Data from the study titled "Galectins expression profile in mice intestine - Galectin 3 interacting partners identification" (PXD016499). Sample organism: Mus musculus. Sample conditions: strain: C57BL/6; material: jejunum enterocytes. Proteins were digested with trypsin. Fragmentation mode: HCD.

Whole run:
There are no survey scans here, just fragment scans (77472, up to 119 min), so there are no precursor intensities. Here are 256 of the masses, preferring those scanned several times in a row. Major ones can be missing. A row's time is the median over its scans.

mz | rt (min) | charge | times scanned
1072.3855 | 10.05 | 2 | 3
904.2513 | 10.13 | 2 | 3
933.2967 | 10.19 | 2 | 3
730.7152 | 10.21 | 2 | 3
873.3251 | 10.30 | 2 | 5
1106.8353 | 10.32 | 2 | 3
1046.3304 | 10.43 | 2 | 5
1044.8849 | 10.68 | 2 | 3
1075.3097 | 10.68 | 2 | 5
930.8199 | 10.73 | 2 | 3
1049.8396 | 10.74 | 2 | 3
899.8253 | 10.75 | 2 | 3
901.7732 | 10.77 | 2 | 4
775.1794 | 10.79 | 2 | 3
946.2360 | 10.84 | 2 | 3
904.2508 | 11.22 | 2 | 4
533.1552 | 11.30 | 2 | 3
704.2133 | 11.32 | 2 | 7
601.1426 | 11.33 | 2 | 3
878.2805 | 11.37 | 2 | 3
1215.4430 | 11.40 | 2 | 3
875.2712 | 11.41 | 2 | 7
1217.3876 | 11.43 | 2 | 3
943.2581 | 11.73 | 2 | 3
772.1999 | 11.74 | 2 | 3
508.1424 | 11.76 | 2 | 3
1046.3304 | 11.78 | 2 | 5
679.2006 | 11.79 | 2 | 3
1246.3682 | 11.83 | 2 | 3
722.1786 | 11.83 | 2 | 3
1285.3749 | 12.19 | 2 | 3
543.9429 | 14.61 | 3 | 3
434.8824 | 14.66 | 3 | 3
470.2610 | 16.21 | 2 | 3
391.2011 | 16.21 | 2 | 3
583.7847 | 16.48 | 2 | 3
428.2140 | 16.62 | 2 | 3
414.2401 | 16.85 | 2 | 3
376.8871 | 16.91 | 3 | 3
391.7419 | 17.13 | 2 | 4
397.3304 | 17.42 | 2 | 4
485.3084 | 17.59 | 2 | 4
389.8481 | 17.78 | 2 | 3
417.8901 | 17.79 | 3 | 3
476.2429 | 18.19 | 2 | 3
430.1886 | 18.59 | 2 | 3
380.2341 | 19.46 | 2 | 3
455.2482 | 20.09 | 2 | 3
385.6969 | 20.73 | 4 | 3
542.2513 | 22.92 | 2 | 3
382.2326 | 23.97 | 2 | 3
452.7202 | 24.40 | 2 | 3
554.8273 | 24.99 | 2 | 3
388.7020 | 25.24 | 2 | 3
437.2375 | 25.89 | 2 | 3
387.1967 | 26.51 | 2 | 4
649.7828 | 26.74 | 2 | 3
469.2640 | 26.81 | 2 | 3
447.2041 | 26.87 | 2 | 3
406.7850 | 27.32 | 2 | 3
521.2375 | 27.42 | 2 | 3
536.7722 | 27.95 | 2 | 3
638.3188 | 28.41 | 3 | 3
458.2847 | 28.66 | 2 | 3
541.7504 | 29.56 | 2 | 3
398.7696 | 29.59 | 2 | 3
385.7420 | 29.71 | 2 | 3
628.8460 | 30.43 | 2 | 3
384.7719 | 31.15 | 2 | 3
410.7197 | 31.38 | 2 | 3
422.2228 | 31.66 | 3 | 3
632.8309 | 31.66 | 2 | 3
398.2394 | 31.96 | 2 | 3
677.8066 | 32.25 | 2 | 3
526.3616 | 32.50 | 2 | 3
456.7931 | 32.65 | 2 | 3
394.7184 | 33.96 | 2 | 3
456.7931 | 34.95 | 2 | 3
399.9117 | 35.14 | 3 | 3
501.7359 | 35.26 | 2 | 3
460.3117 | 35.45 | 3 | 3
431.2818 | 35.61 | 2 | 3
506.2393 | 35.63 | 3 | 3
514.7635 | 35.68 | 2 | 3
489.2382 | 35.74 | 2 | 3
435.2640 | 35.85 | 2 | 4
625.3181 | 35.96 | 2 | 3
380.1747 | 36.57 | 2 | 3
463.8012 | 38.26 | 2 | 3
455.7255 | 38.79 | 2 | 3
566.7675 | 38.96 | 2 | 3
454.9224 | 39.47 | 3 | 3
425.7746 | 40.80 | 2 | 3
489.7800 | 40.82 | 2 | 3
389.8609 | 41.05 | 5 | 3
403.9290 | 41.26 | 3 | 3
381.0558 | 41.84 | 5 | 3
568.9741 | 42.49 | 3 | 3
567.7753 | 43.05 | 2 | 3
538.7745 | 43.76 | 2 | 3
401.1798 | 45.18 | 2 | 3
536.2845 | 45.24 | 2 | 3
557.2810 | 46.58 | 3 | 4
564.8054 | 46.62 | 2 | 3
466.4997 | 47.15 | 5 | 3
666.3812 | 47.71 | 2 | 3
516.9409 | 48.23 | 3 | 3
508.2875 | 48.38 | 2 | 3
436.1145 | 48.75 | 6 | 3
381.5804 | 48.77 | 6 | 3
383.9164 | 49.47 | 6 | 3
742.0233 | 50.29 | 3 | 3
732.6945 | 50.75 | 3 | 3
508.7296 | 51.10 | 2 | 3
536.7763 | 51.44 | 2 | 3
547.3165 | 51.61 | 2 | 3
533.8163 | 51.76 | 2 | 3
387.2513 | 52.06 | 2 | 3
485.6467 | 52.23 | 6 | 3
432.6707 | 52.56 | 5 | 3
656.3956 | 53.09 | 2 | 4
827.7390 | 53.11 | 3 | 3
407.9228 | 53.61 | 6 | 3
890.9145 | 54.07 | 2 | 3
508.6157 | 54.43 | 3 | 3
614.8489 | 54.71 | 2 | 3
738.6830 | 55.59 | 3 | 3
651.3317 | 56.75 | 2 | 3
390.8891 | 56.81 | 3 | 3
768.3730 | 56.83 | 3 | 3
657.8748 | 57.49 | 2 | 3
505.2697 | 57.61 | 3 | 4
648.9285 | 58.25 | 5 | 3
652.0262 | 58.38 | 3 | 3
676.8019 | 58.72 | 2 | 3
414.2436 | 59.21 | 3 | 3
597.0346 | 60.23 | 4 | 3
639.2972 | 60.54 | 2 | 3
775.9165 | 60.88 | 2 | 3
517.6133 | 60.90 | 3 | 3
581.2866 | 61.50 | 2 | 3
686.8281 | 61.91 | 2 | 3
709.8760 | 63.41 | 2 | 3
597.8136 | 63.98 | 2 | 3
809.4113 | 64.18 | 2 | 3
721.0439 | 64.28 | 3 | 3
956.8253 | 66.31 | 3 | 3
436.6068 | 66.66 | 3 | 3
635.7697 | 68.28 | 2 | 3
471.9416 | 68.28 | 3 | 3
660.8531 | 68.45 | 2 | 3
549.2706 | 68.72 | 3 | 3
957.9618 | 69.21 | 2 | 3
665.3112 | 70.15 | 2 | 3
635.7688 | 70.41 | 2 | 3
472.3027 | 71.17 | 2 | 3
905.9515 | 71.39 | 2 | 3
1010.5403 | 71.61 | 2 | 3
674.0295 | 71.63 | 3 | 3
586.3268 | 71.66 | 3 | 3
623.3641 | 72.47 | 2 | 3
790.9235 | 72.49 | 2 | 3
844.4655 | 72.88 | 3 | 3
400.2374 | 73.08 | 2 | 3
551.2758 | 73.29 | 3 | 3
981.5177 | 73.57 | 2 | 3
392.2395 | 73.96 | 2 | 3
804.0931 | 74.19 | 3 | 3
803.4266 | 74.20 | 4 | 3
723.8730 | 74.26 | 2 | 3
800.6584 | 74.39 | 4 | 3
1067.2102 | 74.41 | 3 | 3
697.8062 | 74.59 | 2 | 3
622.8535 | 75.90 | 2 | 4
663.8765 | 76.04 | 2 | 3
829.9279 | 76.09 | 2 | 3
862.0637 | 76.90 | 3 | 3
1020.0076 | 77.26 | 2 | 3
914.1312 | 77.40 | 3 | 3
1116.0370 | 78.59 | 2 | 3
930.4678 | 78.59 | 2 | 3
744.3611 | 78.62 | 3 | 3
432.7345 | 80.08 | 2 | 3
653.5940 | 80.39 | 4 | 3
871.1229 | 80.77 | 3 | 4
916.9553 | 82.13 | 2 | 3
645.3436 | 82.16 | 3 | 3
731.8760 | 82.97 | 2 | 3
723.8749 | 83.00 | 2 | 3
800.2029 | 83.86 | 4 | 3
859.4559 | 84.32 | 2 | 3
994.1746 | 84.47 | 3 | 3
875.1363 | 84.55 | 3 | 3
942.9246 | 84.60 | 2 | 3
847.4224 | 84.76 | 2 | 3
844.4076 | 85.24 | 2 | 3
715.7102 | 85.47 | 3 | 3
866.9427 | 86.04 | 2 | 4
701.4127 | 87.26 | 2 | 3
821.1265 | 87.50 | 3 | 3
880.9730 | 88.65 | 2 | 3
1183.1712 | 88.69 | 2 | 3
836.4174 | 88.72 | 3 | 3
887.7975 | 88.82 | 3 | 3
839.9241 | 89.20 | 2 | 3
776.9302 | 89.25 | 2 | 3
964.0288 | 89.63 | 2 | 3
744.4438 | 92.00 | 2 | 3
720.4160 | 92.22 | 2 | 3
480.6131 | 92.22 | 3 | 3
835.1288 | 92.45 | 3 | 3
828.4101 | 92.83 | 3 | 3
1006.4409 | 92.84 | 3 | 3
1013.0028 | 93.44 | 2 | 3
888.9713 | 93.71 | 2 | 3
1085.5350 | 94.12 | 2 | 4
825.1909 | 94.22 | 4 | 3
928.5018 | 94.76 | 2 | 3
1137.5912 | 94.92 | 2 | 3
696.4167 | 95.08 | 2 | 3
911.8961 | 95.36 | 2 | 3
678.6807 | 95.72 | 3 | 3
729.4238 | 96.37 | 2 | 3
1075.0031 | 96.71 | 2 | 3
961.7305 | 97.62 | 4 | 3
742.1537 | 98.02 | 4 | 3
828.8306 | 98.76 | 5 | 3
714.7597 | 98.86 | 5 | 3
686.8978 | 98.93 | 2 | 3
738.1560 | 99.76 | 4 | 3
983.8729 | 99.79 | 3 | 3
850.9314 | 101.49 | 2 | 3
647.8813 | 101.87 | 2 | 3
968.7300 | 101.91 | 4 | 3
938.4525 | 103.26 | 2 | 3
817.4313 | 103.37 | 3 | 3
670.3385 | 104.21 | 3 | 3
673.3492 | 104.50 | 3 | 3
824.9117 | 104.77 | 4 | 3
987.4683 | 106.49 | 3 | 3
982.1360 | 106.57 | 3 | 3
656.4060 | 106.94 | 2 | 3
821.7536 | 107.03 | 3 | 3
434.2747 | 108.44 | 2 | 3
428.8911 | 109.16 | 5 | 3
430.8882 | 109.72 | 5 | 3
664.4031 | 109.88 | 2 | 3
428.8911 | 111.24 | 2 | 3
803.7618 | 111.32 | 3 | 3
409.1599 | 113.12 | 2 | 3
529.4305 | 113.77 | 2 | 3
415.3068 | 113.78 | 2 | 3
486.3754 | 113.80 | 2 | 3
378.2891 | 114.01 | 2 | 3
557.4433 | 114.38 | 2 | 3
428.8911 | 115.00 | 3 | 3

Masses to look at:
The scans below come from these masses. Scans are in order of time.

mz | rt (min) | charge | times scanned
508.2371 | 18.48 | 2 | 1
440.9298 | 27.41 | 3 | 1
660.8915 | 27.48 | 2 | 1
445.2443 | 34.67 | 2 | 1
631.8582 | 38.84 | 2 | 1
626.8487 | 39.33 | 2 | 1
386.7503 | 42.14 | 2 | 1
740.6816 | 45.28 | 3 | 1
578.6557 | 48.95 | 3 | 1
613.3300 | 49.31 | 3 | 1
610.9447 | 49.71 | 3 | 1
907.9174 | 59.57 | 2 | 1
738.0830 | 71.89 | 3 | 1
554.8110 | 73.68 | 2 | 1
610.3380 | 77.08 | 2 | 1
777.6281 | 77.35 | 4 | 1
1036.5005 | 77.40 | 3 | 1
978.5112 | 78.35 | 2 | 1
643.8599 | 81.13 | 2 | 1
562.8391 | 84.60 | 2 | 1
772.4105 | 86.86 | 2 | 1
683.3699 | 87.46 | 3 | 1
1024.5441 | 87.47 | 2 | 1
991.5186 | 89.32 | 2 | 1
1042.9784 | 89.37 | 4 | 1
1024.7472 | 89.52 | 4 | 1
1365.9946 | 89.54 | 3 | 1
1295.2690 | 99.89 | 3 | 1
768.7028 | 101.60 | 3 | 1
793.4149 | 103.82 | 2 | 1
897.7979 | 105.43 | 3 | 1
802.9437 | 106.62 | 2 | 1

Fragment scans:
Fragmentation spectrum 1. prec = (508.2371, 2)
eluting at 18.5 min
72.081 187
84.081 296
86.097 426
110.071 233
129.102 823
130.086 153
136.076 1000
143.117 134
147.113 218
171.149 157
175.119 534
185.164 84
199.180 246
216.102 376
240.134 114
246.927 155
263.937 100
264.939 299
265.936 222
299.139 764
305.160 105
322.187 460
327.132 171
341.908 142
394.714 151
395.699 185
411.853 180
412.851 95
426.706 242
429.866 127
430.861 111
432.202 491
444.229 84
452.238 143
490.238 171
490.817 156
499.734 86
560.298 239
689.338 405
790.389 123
Peaks accounted for: 175.119: y1 +R, 432.202: y3 +PC(cam), 560.298: y4 +K, 689.338: y5 +E, 426.706: y6 2+ +Y, 327.132: b2 +YY, 299.139: a2, 84.081: Imm-K-NH3, 136.076: Imm-Y
Assignment: YYEKPC(cam)R [98%]

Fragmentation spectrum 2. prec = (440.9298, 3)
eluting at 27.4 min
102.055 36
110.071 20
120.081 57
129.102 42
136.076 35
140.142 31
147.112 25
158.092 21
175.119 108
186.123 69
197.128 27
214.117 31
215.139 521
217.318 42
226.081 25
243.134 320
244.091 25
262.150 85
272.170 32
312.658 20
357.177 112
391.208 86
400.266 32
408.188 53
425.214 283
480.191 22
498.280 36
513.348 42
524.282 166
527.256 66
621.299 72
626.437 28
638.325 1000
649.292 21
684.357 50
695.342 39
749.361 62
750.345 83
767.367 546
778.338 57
Peaks accounted for: 175.119: y1 +R, 272.170: y2 +P, 400.266: y3 +K, 513.348: y4 +L, 626.437: y5 +L, 527.256: b5, 312.658: b6 2+ +P, 695.342: b7 +A, 158.092: y1-NH3
Assignment: RPGTDPALLKPR [90%]
Likely also present: IENVYSR [z=2] - 243.134: b2, 262.150: y2, 357.177: b3, 425.214: y3, 524.282: y4, 638.325: y5, 767.367: y6

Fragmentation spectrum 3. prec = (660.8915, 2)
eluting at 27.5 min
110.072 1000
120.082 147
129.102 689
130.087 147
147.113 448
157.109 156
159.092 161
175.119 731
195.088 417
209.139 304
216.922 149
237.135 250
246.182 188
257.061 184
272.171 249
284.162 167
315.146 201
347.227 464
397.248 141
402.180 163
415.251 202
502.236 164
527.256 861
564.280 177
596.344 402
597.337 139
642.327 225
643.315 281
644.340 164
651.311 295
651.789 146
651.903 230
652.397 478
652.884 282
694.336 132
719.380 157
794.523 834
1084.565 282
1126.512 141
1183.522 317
The same neutral mass as scan 2, in a different charge state and at about the same time. Shared peaks include scan 2's b5, y1 and y2.
Peaks accounted for: 175.119: y1 +R, 272.171: y2 +P, 794.523: y7, 527.256: b5, 157.109: y1-H2O, 237.135: b2-NH3
Assignment: RPGTDPALLKPR [90%]

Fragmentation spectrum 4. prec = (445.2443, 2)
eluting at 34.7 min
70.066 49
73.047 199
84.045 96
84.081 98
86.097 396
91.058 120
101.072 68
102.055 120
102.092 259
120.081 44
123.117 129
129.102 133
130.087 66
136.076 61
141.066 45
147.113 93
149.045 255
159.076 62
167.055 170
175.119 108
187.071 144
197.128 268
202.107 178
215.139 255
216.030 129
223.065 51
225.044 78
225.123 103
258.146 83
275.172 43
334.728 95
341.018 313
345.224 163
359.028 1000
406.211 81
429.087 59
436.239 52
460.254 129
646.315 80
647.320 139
Peaks accounted for: 147.113: y1 +K, 275.172: y2 +Q, 406.211: y3 +M, 129.102: y1-H2O, 130.087: y1-NH3, 258.146: y2-NH3, 101.072: a1, 436.239: precursor-H2O 2+, 84.045: Imm-E-H2O, 84.081: Imm-K-NH3, 86.097: Imm-L/I, 102.055: Imm-E
Assignment: QELLMQK [90%]

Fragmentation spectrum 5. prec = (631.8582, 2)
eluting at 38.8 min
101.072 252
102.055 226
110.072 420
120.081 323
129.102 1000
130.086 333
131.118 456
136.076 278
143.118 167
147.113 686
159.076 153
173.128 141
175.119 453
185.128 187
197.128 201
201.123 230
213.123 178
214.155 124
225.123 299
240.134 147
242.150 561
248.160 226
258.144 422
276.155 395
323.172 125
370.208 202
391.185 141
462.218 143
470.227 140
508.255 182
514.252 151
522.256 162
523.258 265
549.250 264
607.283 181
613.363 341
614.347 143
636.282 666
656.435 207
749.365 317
Peaks accounted for: 147.113: y1 +K, 248.160: y2 +T, 656.435: y6, 213.123: b2 +(+26)-VS, 470.227: b4 +QE, 607.283: b5 +H, 129.102: y1-H2O, 130.086: y1-NH3, 323.172: b3-H2O, 185.128: a2, 101.072: Imm-Q, 102.055: Imm-E, 110.072: Imm-H
Assignment: (+26)-VSQEHPVVLTK [85%]

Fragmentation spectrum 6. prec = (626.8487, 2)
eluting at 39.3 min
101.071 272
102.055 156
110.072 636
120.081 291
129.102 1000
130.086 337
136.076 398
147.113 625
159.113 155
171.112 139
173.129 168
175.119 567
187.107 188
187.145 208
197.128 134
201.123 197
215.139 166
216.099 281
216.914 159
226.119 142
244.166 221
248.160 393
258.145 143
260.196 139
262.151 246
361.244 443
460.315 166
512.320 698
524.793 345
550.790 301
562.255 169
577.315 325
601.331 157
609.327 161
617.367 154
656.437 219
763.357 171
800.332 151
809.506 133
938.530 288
Relative to scan 5, the neutral mass is about 10.02 Da lighter. Recurring here: that scan's y1, y2 and y6.
Peaks accounted for: 147.113: y1 +K, 248.160: y2 +T, 361.244: y3 +L, 460.315: y4 +V, 656.437: y6 +PV, 938.530: y8 +EH(ox), 577.315: y10 2+ +SQ, 187.107: b2 +VS, 129.102: y1-H2O, 130.086: y1-NH3, 524.793: y9-H2O 2+, 159.113: a2, 101.071: Imm-Q, 102.055: Imm-E, 110.072: Imm-H
Assignment: VSQEH(ox)PVVLTK [70%]

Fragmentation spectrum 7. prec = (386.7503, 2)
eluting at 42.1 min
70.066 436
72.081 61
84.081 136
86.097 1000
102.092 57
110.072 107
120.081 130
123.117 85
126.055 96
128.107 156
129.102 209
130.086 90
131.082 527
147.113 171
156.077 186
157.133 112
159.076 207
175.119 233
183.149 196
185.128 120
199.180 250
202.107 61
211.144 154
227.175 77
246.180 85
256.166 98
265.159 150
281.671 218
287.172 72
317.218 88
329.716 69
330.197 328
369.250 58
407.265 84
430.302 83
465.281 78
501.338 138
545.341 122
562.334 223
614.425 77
Peaks accounted for: 147.113: y1 +K, 246.180: y2 +V, 317.218: y3 +A, 430.302: y4 +L, 501.338: y5 +A, 614.425: y6 +L, 159.076: b2 +SA, 129.102: y1-H2O, 130.086: y1-NH3, 131.082: a2, 256.166: internal ALA, 369.250: internal ALAL, 72.081: Imm-V, 84.081: Imm-K-NH3, 86.097: Imm-L/I
Assignment: SALALAVK [99%]

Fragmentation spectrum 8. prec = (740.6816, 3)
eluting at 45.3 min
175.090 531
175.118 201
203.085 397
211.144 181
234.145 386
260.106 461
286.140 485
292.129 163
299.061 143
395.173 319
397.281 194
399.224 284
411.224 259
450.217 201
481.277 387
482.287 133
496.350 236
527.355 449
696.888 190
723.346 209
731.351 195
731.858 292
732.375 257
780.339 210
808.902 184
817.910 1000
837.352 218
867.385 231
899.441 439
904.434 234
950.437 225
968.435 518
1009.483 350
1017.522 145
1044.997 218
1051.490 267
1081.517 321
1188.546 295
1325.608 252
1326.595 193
Peaks accounted for: 234.145: y2 +SK, 175.090: y3 2+ +D, 450.217: y4 +T, 780.339: y7 +SQD, 837.352: y8 +G, 950.437: y9 +L, 1051.490: y10 +T, 1188.546: y11 +H, 1325.608: y12 +H, 817.910: y15 2+ +PLV, 899.441: y16 2+ +Y, 1009.483: y18 2+ +GY, 1044.997: y19 2+ +A, 203.085: b2 +MA, 260.106: b3 +G, 808.902: y15-H2O 2+, 211.144: internal PL, 292.129: internal AGY
Assignment: MAGYYPLVHHTLGSQDTDSK [99%]

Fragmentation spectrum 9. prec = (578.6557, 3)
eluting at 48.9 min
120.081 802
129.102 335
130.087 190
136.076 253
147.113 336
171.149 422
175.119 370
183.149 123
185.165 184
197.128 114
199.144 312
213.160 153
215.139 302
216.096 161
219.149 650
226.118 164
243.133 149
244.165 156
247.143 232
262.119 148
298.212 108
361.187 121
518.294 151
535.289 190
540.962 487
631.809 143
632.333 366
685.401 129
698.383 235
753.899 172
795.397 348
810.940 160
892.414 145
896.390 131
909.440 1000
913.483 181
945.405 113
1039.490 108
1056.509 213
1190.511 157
Peaks accounted for: 147.113: y1 +K, 244.165: y4 2+ +QLV, 698.383: y12 2+, 810.940: y14 2+ +PQ, 540.962: y14 3+, 129.102: y1-H2O, 130.087: y1-NH3, 753.899: y13-NH3 2+, 183.149: a2
Assignment: LPQSQLSHQDLQLVK [90%]
Likely also present: VFNYNTLER [z=2] - 175.119: y1, 247.143: b2, 361.187: b3, 518.294: y4, 632.333: y5, 795.397: y6, 909.440: y7, 1056.509: y8

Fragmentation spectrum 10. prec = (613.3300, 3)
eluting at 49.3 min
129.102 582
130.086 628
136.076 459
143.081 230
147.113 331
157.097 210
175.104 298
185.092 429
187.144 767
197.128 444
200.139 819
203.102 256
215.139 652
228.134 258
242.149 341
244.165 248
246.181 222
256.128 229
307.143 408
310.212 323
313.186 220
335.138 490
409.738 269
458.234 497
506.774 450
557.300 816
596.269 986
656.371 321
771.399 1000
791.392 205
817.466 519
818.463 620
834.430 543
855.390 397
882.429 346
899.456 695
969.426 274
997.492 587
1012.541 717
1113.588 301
Peaks accounted for: 147.113: y1 +K, 246.181: y2 +V, 855.390: y7, 969.426: y8 +N, 203.102: b2 +TT, 129.102: y1-H2O, 130.086: y1-NH3, 791.392: y7-CH4SO, 185.092: b2-H2O, 256.128: b3-H2O, 136.076: Imm-Y
Assignment: TTAAAVILKNPSYM(ox)DVK [90%]
Likely also present: ITLQDVVSHSK [z=2] - 215.139: b2, 458.234: y4, 557.300: y5, 656.371: y6, 771.399: y7, 899.456: y8, 1012.541: y9, 1113.588: y10

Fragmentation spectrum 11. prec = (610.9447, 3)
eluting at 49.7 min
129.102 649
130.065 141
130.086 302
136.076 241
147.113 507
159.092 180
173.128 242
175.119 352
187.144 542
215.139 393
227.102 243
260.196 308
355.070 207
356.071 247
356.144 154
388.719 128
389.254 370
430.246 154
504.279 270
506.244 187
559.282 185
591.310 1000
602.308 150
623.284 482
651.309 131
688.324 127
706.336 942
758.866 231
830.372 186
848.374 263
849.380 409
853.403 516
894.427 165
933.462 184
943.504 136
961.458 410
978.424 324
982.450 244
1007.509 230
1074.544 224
Peaks accounted for: 175.119: y1 +R, 389.254: y3 +TL, 504.279: y4 +D, 591.310: y5 +S, 706.336: y6 +D, 853.403: y7 +F, 982.450: y8 +E, 623.284: b5, 849.380: b7 +PE, 978.424: b8 +E, 688.324: y6-H2O, 430.246: b4-CH4SO, 187.144: internal TL-CO, 215.139: internal TL, 227.102: internal EP, 356.144: internal EPE
Assignment: KFAM(ox)EPEEFDSDTLR [99%]

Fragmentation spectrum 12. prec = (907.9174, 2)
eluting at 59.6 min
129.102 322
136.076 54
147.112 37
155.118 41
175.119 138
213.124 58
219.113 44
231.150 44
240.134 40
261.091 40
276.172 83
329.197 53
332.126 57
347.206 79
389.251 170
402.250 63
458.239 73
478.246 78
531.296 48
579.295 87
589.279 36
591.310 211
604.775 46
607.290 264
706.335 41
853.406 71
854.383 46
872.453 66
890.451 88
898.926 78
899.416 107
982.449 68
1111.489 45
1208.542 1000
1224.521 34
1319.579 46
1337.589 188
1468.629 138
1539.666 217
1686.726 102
Relative to scan 11, this peptide measures about 15.99 Da lighter. Shared peaks include that scan's y1, y3, y5, y6, y7 and y8. Moved by the same mass: that scan's b5 to 607.290.
Peaks accounted for: 175.119: y1 +R, 389.251: y3 +TL, 591.310: y5 +SD, 706.335: y6 +D, 853.406: y7 +F, 982.449: y8 +E, 1111.489: y9 +E, 1208.542: y10 +P, 604.775: y10 2+, 1337.589: y11 +E, 1468.629: y12 +M, 1539.666: y13 +A, 1686.726: y14 +F, 276.172: b2 +KF, 347.206: b3 +A, 478.246: b4 +M, 607.290: b5 +E, 1224.521: b10, 1319.579: y11-H2O, 329.197: b3-H2O, 589.279: b5-H2O, 579.295: a5, 219.113: internal FA, 261.091: internal ME, 332.126: internal AME
Assignment: KFAMEPEEFDSDTLR [99%]

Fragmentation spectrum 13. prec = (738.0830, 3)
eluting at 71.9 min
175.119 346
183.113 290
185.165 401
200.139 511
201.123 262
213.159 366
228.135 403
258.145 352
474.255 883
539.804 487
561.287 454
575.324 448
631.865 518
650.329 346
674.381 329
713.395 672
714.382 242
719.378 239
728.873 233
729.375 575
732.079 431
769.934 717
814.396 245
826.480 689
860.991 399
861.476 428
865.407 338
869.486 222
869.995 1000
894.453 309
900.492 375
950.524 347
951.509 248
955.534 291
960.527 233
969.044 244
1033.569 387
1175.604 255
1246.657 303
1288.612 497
Peaks accounted for: 474.255: y4, 561.287: y5 +S, 950.524: y8 +YLL, 539.804: b9 2+, 575.324: b10 2+ +A, 631.865: b11 2+ +I, 713.395: b12 2+ +Y, 769.934: b13 2+ +L, 826.480: b14 2+ +L, 869.995: b15 2+ +S, 969.044: b17 2+ +PT, 1033.569: b18 2+ +E, 258.145: y2-H2O, 1246.657: y11-NH3, 860.991: b15-H2O 2+, 861.476: b15-NH3 2+, 960.527: b17-NH3 2+, 732.079: precursor-H2O 3+, 183.113: internal SL-H2O, 201.123: internal SL
Assignment: RREPIPSLEAIYLLSPTEK [99%]

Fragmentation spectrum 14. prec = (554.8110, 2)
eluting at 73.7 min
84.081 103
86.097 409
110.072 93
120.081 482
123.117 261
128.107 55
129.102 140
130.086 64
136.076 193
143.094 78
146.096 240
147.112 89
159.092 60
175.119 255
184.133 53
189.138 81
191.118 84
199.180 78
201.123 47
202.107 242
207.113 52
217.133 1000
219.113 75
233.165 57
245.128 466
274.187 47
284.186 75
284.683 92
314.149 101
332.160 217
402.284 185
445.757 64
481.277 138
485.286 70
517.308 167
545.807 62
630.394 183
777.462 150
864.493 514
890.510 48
Peaks accounted for: none made
Assignment: unidentified

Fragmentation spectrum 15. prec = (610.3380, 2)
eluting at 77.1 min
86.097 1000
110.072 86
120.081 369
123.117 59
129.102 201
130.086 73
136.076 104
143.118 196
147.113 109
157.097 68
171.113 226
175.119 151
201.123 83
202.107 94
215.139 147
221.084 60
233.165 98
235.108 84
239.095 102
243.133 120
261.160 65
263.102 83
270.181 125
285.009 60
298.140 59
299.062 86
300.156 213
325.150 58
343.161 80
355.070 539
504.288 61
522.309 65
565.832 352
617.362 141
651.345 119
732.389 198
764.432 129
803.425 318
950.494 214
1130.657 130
Peaks accounted for: 175.119: y1 +R, 617.362: y5, 732.389: y6 +D, 803.425: y7 +A, 950.494: y8 +F, 157.097: b2 +VG, 270.181: b3 +L, 129.102: a2, 143.118: internal GL-CO, 171.113: internal GL, 201.123: internal IS, 215.139: internal IE-CO, 233.165: internal LF-CO, 243.133: internal IE, 261.160: internal LF, 300.156: internal ADI, 86.097: Imm-L/I, 120.081: Imm-F
Assignment: VGLFADIEISR [99%]

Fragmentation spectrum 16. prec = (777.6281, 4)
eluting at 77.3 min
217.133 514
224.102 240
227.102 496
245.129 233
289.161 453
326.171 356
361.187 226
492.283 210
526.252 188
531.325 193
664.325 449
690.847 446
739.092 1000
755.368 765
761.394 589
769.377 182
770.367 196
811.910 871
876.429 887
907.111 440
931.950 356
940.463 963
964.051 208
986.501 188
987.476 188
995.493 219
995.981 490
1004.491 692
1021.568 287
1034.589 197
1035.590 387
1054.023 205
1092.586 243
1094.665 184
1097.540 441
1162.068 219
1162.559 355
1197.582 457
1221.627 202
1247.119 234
Peaks accounted for: 531.325: y4, 690.847: y11 2+, 755.368: y12 2+ +E, 811.910: y13 2+ +L, 876.429: y14 2+ +E, 940.463: y15 2+ +Q, 1004.491: y16 2+ +Q, 1054.023: y17 2+ +V, 1097.540: y18 2+ +S, 1162.068: y19 2+ +E, 1197.582: y20 2+ +A, 1247.119: y21 2+ +V, 907.111: y23 3+ +PE, 931.950: y15-NH3 2+, 995.493: y16-H2O 2+, 995.981: y16-NH3 2+, 224.102: b3-H2O, 217.133: internal PF-CO, 227.102: internal PE, 245.129: internal PF, 326.171: internal PEV, 526.252: internal PEVAE
Assignment: GSPFPEVAESVQQELESYRAQEDEVKR [99%]

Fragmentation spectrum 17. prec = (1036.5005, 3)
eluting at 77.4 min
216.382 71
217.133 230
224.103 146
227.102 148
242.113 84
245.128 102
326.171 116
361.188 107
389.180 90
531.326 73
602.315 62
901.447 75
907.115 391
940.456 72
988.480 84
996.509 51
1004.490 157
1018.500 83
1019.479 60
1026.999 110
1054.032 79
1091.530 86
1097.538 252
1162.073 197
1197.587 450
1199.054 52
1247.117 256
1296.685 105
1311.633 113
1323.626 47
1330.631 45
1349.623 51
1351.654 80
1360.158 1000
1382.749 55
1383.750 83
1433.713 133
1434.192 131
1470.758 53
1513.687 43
Same neutral mass as scan 16, at another charge and at about the same time. Shared peaks include scan 16's y4, y15 2+, y16 2+, y17 2+, y18 2+, y19 2+, y20 2+ and y21 2+.
Peaks accounted for: 531.326: y4, 940.456: y15 2+, 1004.490: y16 2+ +Q, 1054.032: y17 2+ +V, 1097.538: y18 2+ +S, 1162.073: y19 2+ +E, 1197.587: y20 2+ +A, 1247.117: y21 2+ +V, 1311.633: y22 2+ +E, 1360.158: y23 2+ +P, 1433.713: y24 2+ +F, 988.480: y25 3+ +P, 242.113: b3 +GSP, 389.180: b4 +F, 1351.654: y23-NH3 2+, 224.103: b3-H2O, 361.188: a4, 217.133: internal PF-CO, 227.102: internal PE, 245.128: internal PF, 326.171: internal PEV
Assignment: GSPFPEVAESVQQELESYRAQEDEVKR [90%]

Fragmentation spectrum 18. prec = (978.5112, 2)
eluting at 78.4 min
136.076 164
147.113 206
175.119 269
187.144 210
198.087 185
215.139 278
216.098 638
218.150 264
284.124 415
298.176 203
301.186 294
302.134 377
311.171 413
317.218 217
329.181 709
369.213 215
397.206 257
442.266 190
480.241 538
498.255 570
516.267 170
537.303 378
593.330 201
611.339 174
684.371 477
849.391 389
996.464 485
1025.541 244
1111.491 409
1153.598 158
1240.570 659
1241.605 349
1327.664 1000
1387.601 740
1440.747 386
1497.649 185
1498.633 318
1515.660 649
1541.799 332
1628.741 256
Peaks accounted for: 147.113: y1 +K, 218.150: y2 +A, 317.218: y3 +V, 537.303: y5 +GY, 684.371: y6 +F, 1025.541: y9 +NNI, 1153.598: y10 +Q, 1327.664: y12 +SS, 1440.747: y13 +I, 1541.799: y14 +T, 302.134: b3 +EAT, 516.267: b5 +LT, 284.124: b3-H2O, 397.206: b4-H2O, 498.255: b5-H2O, 611.339: b6-H2O, 136.076: Imm-Y
Assignment: EATLTISSQNNIFGYVAK [99%]

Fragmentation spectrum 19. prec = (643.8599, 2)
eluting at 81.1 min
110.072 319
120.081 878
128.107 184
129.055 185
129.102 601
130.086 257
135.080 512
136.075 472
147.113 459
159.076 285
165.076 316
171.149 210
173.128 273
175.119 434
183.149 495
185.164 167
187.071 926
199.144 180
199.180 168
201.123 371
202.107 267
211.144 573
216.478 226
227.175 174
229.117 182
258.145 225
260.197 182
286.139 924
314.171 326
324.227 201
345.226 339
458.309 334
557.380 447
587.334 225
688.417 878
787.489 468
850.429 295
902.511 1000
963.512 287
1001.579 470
Peaks accounted for: 345.226: y3 +GRL, 458.309: y4 +I, 557.380: y5 +V, 688.417: y6 +M, 787.489: y7 +V, 902.511: y8 +D, 1001.579: y9 +V, 187.071: b2 +GE, 286.139: b3 +V, 159.076: a2, 258.145: a3, 171.149: internal VV-CO, 199.144: internal VV, 201.123: internal EV-CO, 229.117: internal EV, 314.171: internal VVD
Assignment: GEVVDVMVIGRL [99%]

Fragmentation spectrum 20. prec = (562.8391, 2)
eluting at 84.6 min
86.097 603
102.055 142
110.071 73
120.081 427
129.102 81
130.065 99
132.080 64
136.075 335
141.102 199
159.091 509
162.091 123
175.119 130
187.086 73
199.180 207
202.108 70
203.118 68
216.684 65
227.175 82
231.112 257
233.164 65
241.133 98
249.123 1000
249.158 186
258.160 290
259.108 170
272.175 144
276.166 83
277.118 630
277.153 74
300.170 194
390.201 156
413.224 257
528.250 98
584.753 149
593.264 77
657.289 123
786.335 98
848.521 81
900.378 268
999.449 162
Peaks accounted for: 848.521: y8, 277.153: b2 +YL, 129.102: y1-H2O, 249.158: a2, 86.097: Imm-L/I, 120.081: Imm-F, 136.075: Imm-Y
Assignment: YLFALLVGTK [60%]

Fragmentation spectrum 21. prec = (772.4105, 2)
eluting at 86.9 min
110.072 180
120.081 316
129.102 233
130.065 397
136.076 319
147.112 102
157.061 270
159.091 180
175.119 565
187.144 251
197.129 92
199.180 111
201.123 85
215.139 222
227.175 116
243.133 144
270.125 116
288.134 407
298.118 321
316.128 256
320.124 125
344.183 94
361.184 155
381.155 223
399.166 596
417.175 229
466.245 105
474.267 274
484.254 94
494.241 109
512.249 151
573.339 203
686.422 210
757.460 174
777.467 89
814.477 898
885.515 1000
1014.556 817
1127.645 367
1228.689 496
Peaks accounted for: 175.119: y1 +R, 361.184: y3 +AD, 474.267: y4 +L, 573.339: y5 +V, 686.422: y6 +L, 757.460: y7 +A, 814.477: y8 +G, 885.515: y9 +A, 1014.556: y10 +E, 1127.645: y11 +L, 1228.689: y12 +T, 316.128: b2 +EW, 417.175: b3 +T, 298.118: b2-H2O, 399.166: b3-H2O, 512.249: b4-H2O, 288.134: a2, 187.144: internal TL-CO, 197.129: internal TL-H2O, 215.139: internal TL, 243.133: internal LE, 344.183: internal TLE, 159.091: Imm-W
Assignment: EWTLEAGALVLADR [99%]

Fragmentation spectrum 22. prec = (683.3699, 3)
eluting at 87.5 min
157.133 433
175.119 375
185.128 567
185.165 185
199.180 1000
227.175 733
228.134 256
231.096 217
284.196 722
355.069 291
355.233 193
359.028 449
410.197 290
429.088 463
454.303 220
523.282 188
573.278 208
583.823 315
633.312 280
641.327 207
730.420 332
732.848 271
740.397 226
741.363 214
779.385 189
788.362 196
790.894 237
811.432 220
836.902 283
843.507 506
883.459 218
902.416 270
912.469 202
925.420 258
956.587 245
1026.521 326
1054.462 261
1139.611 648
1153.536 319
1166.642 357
Peaks accounted for: 175.119: y1 +R, 573.278: y4 +PWD, 788.362: y6 +TN, 925.420: y7 +H, 1054.462: y8 +E, 1153.536: y9 +V, 741.363: y12 2+ +QTV, 790.894: y13 2+ +V, 185.128: b2 +AL, 284.196: b3 +V, 355.233: b4 +A, 732.848: y12-NH3 2+, 157.133: a2
Assignment: ALVALVQTVVEHTNPWDR [99%]
Likely also present: IILNTAVAEFFK [z=2] - 227.175: b2, 454.303: b4, 641.327: y5, 740.397: y6, 811.432: y7, 1026.521: y9, 1139.611: y10

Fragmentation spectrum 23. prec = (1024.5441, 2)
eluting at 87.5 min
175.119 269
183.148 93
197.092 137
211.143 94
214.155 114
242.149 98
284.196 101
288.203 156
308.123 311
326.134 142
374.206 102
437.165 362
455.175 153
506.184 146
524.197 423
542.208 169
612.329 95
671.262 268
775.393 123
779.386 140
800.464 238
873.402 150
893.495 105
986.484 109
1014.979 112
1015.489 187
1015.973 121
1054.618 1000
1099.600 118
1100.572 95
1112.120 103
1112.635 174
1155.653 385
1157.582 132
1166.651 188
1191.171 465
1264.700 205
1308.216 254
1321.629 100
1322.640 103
Peaks accounted for: 175.119: y1 +R, 284.196: b3 +ALV
Assignment: ALVALVQTVVEHTNPWDR [60%]

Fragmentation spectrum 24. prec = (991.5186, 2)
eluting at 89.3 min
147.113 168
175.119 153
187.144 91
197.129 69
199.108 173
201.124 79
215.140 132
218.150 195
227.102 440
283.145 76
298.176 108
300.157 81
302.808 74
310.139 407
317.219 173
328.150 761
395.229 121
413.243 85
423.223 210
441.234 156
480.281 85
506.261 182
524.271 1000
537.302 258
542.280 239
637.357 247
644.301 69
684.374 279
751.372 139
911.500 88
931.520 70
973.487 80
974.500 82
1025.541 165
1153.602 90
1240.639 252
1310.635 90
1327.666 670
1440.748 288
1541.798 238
Relative to scan 18, this peptide measures about 26.01 Da heavier. Shared peaks include that scan's y3, y5, y6, y9, y10, y12, y13 and y14. Moved by the same mass: scan 18's b3 to 328.150, b5 to 542.280.
Peaks accounted for: 147.113: y1 +K, 218.150: y2 +A, 317.219: y3 +V, 480.281: y4 +Y, 537.302: y5 +G, 684.374: y6 +F, 911.500: y8 +NI, 1025.541: y9 +N, 1153.602: y10 +Q, 1240.639: y11 +S, 1327.666: y12 +S, 1440.748: y13 +I, 1541.798: y14 +T, 227.102: b2 +(+26)-EA, 328.150: b3 +T, 441.234: b4 +L, 542.280: b5 +T, 201.124: y2-NH3, 1310.635: y12-NH3, 310.139: b3-H2O, 423.223: b4-H2O, 524.271: b5-H2O, 637.357: b6-H2O, 199.108: a2, 300.157: a3, 413.243: a4, 187.144: internal TL-CO, 197.129: internal TL-H2O, 215.140: internal TL
Assignment: (+26)-EATLTISSQNNIFGYVAK [90%]

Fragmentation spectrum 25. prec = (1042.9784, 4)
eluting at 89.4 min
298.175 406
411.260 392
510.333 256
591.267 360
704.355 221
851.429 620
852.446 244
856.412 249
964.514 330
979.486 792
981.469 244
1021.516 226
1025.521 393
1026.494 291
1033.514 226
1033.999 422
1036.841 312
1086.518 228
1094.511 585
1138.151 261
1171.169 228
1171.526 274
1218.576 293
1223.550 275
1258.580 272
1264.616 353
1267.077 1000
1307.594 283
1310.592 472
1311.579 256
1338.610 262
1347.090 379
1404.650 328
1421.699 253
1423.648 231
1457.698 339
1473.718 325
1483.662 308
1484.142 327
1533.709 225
Peaks accounted for: 591.267: y5, 704.355: y6 +L, 851.429: y7 +F, 979.486: y9 +GA, 1094.511: y10 +N(deam), 1223.550: y11 +E, 1310.592: y12 +S, 1423.648: y13 +L, 1267.077: y23 2+, 1347.090: y24 2+ +C(cam), 1483.662: y26 2+ +C(cam)L, 1307.594: y35 3+, 1258.580: y23-NH3 2+, 1086.518: b10-H2O, 298.175: internal PSL, 411.260: internal PSLL
Assignment: TFPSLLVAC(cam)DVC(cam)LC(cam)PYTSHGHC(cam)GLLSEN(deam)GAFLAEESR [90%]

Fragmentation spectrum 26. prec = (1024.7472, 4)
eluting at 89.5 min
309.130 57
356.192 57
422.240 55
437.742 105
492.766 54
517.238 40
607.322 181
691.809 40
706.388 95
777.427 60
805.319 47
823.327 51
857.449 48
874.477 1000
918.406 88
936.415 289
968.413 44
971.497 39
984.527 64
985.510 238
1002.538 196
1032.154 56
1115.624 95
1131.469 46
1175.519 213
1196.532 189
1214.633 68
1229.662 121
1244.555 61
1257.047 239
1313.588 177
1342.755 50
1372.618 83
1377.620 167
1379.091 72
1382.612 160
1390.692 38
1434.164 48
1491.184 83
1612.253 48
Peaks accounted for: 422.240: y3 +FQK, 607.322: y5 +GQ, 706.388: y6 +V, 777.427: y7 +A, 874.477: y8 +P, 437.742: y8 2+, 1002.538: y9 +Q, 1115.624: y10 +I, 1229.662: y11 +N, 1342.755: y12 +L, 309.130: b3 +HGN, 823.327: b8, 936.415: b9 +L, 517.238: b10 2+ +P, 1196.532: b11 +Y, 1382.612: b12 +W, 691.809: b12 2+, 1175.519: b20 2+, 1257.047: b21 2+ +Y, 1313.588: b22 2+ +L, 1377.620: b23 2+ +Q, 1434.164: b24 2+ +L, 1491.184: b25 2+ +N, 1032.154: b26 3+ +I, 857.449: y8-NH3, 985.510: y9-NH3, 805.319: b8-H2O, 918.406: b9-H2O, 356.192: internal QLN
Assignment: HGNPNSESLPYWPVFDHDEQYLQLNIQPAVGQFQK [99%]

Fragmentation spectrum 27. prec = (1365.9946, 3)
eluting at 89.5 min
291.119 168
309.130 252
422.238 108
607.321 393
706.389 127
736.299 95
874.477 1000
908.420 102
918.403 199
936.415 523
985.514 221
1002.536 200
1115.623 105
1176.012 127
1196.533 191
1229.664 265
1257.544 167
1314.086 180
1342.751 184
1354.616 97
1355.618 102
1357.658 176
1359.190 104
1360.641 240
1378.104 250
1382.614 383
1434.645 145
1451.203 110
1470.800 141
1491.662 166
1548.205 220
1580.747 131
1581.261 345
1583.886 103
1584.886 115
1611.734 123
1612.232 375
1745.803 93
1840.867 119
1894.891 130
The same neutral mass as scan 26, in a different charge state and at about the same time. Shared peaks include scan 26's y3, y5, y6, y8, y9, y10, y11 and y12.
Peaks accounted for: 422.238: y3 +FQK, 607.321: y5 +GQ, 706.389: y6 +V, 874.477: y8 +PA, 1002.536: y9 +Q, 1115.623: y10 +I, 1229.664: y11 +N, 1342.751: y12 +L, 1470.800: y13 +Q, 1583.886: y14 +L, 309.130: b3 +HGN, 736.299: b7, 936.415: b9 +SL, 1196.533: b11 +PY, 1382.614: b12 +W, 1611.734: b27 2+, 985.514: y9-NH3, 291.119: b3-H2O, 918.403: b9-H2O, 908.420: a9, 1354.616: a12, 1355.618: a12 isotope, 1584.886: y14 isotope, 1612.232: b27 2+ isotope
Assignment: HGNPNSESLPYWPVFDHDEQYLQLNIQPAVGQFQK [90%]

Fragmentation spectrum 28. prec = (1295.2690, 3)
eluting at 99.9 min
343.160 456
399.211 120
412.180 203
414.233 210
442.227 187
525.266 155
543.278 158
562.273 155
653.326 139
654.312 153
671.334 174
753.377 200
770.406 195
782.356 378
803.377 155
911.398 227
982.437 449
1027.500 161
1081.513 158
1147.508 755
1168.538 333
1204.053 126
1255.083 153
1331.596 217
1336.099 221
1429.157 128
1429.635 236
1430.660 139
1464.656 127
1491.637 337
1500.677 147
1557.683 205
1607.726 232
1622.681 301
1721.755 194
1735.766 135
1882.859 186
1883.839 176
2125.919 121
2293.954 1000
Peaks accounted for: 399.211: y3 +SHR, 562.273: y4 +Y, 782.356: y6 +GY, 911.398: y7 +E, 982.437: y8 +A, 1081.513: y9 +V, 1168.538: y10 +S, 1331.596: y11 +Y, 1491.637: y12 +C(cam), 1622.681: y13 +M, 1735.766: y14 +L, 1882.859: y15 +F, 2125.919: y18 +GAD, 1147.508: y20 2+ +PA, 1204.053: y21 2+ +L, 1336.099: y23 2+ +YT, 1429.157: y25 2+ +SV, 1464.656: y26 2+ +A, 1557.683: y28 2+ +DA, 343.160: b3 +LDN, 442.227: b4 +V, 543.278: b5 +T, 671.334: b6 +Q, 770.406: b7 +V, 1027.500: b10 +DAA, 525.266: b5-H2O, 653.326: b6-H2O, 654.312: b6-NH3, 753.377: b7-NH3, 414.233: a4, 412.180: internal PAGAD
Assignment: LDNVTQVDAASVYTLPAGADFLMC(cam)YSVAEGYYSHR [99%]

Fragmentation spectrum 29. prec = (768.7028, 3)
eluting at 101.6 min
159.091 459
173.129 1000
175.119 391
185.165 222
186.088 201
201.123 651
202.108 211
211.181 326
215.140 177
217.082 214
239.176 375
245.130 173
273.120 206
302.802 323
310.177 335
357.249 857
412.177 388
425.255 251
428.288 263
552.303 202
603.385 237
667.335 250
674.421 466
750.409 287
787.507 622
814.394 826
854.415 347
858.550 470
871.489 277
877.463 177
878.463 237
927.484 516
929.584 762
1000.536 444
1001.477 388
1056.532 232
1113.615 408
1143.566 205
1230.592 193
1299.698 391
Peaks accounted for: 310.177: y2 +YK, 552.303: y4 +EL, 667.335: y5 +D, 814.394: y6 +F, 927.484: y7 +I, 1056.532: y8 +E, 1143.566: y9 +S, 1230.592: y10 +S, 201.123: b2 +TV, 173.129: a2
Assignment: TVANMLIDDTSSEIFDELYK [90%]

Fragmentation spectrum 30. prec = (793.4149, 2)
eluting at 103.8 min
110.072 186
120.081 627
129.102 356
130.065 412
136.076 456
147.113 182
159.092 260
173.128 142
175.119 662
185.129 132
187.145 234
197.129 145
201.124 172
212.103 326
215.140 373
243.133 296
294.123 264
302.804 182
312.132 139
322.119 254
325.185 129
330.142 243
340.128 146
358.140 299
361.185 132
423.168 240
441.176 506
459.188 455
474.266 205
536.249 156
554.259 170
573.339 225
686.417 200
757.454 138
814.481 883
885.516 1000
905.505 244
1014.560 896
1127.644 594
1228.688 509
Relative to scan 21, the neutral mass is about 42.01 Da heavier. Shared peaks include that scan's y5, y6, y7, y8, y9, y10, y11 and y12. Shifted by that mass: that scan's b2 to 358.140, b3 to 459.188.
Peaks accounted for: 175.119: y1 +R, 361.185: y3 +AD, 474.266: y4 +L, 573.339: y5 +V, 686.417: y6 +L, 757.454: y7 +A, 814.481: y8 +G, 885.516: y9 +A, 1014.560: y10 +E, 1127.644: y11 +L, 1228.688: y12 +T, 358.140: b2 +(ac)-EW, 459.188: b3 +T, 340.128: b2-H2O, 441.176: b3-H2O, 554.259: b4-H2O, 330.142: a2, 185.129: internal AL, 187.145: internal TL-CO, 197.129: internal TL-H2O, 215.140: internal TL, 243.133: internal LE, 159.092: Imm-W
Assignment: (ac)-EWTLEAGALVLADR [85%]

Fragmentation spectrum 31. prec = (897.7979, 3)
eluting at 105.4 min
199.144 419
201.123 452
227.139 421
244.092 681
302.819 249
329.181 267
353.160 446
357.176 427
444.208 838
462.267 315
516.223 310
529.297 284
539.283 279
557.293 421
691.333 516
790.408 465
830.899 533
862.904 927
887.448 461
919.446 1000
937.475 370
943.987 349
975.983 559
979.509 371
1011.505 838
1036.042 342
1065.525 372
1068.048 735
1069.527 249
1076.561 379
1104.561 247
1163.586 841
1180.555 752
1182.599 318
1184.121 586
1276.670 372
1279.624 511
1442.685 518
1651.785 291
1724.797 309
Peaks accounted for: 462.267: y4, 1076.561: y9, 1163.586: y10 +S, 1276.670: y11 +L, 1724.797: y15, 862.904: y15 2+, 919.446: y16 2+ +L, 975.983: y17 2+ +I, 1011.505: y18 2+ +A, 1068.048: y19 2+ +I, 201.123: b2 +SL, 329.181: b3 +Q, 444.208: b4 +D, 557.293: b5 +I, 830.899: y15-CH4SO 2+, 887.448: y16-CH4SO 2+, 943.987: y17-CH4SO 2+, 979.509: y18-CH4SO 2+, 1036.042: y19-CH4SO 2+, 539.283: b5-H2O, 529.297: a5, 244.092: internal QD, 357.176: internal LQD
Assignment: SLQDIIAILGM(ox)DELSEEDKLTVSR [99%]

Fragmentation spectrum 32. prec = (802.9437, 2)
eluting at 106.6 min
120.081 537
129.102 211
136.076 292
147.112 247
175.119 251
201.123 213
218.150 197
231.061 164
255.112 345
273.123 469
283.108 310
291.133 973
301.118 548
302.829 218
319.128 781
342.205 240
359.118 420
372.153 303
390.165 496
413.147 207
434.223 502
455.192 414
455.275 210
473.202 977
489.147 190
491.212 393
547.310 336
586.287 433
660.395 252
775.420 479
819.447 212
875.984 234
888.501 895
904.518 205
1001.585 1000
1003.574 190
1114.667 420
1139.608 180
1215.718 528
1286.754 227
Peaks accounted for: 147.112: y1 +K, 218.150: y2 +A, 434.223: y4 +SE, 547.310: y5 +L, 660.395: y6 +I, 775.420: y7 +D, 888.501: y8 +I, 1001.585: y9 +I, 1114.667: y10 +L, 1215.718: y11 +T, 1286.754: y12 +A, 319.128: b2 +(ac)-EF, 390.165: b3 +A, 491.212: b4 +T, 129.102: y1-H2O, 201.123: y2-NH3, 301.118: b2-H2O, 372.153: b3-H2O, 473.202: b4-H2O, 586.287: b5-H2O, 291.133: a2, 120.081: Imm-F
Assignment: (ac)-EFATLIIDILSEAK [80%]

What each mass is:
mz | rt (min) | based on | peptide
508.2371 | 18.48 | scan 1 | YYEKPC(cam)R
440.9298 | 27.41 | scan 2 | RPGTDPALLKPR
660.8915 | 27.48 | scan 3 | RPGTDPALLKPR
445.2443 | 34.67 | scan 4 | QELLMQK
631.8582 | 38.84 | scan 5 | (+26)-VSQEHPVVLTK
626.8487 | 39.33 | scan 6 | VSQEH(ox)PVVLTK (uncertain)
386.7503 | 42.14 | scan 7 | SALALAVK
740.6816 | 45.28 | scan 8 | MAGYYPLVHHTLGSQDTDSK
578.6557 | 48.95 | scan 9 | LPQSQLSHQDLQLVK
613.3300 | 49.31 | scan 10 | TTAAAVILKNPSYM(ox)DVK
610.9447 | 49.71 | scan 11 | KFAM(ox)EPEEFDSDTLR
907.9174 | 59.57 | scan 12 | KFAMEPEEFDSDTLR
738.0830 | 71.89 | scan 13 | RREPIPSLEAIYLLSPTEK
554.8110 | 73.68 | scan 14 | unknown
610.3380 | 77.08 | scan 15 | VGLFADIEISR
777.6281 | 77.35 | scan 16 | GSPFPEVAESVQQELESYRAQEDEVKR
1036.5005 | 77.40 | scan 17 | GSPFPEVAESVQQELESYRAQEDEVKR
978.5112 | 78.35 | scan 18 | EATLTISSQNNIFGYVAK
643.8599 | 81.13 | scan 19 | GEVVDVMVIGRL
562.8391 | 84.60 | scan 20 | YLFALLVGTK (uncertain)
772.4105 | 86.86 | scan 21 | EWTLEAGALVLADR
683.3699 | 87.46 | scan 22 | ALVALVQTVVEHTNPWDR
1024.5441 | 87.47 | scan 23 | ALVALVQTVVEHTNPWDR (uncertain)
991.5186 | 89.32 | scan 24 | (+26)-EATLTISSQNNIFGYVAK
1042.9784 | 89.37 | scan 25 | TFPSLLVAC(cam)DVC(cam)LC(cam)PYTSHGHC(cam)GLLSEN(deam)GAFLAEESR
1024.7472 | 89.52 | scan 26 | HGNPNSESLPYWPVFDHDEQYLQLNIQPAVGQFQK
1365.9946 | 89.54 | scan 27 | HGNPNSESLPYWPVFDHDEQYLQLNIQPAVGQFQK
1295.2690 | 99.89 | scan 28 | LDNVTQVDAASVYTLPAGADFLMC(cam)YSVAEGYYSHR
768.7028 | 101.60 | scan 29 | TVANMLIDDTSSEIFDELYK
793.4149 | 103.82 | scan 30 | (ac)-EWTLEAGALVLADR
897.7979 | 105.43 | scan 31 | SLQDIIAILGM(ox)DELSEEDKLTVSR
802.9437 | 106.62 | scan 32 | (ac)-EFATLIIDILSEAK (uncertain)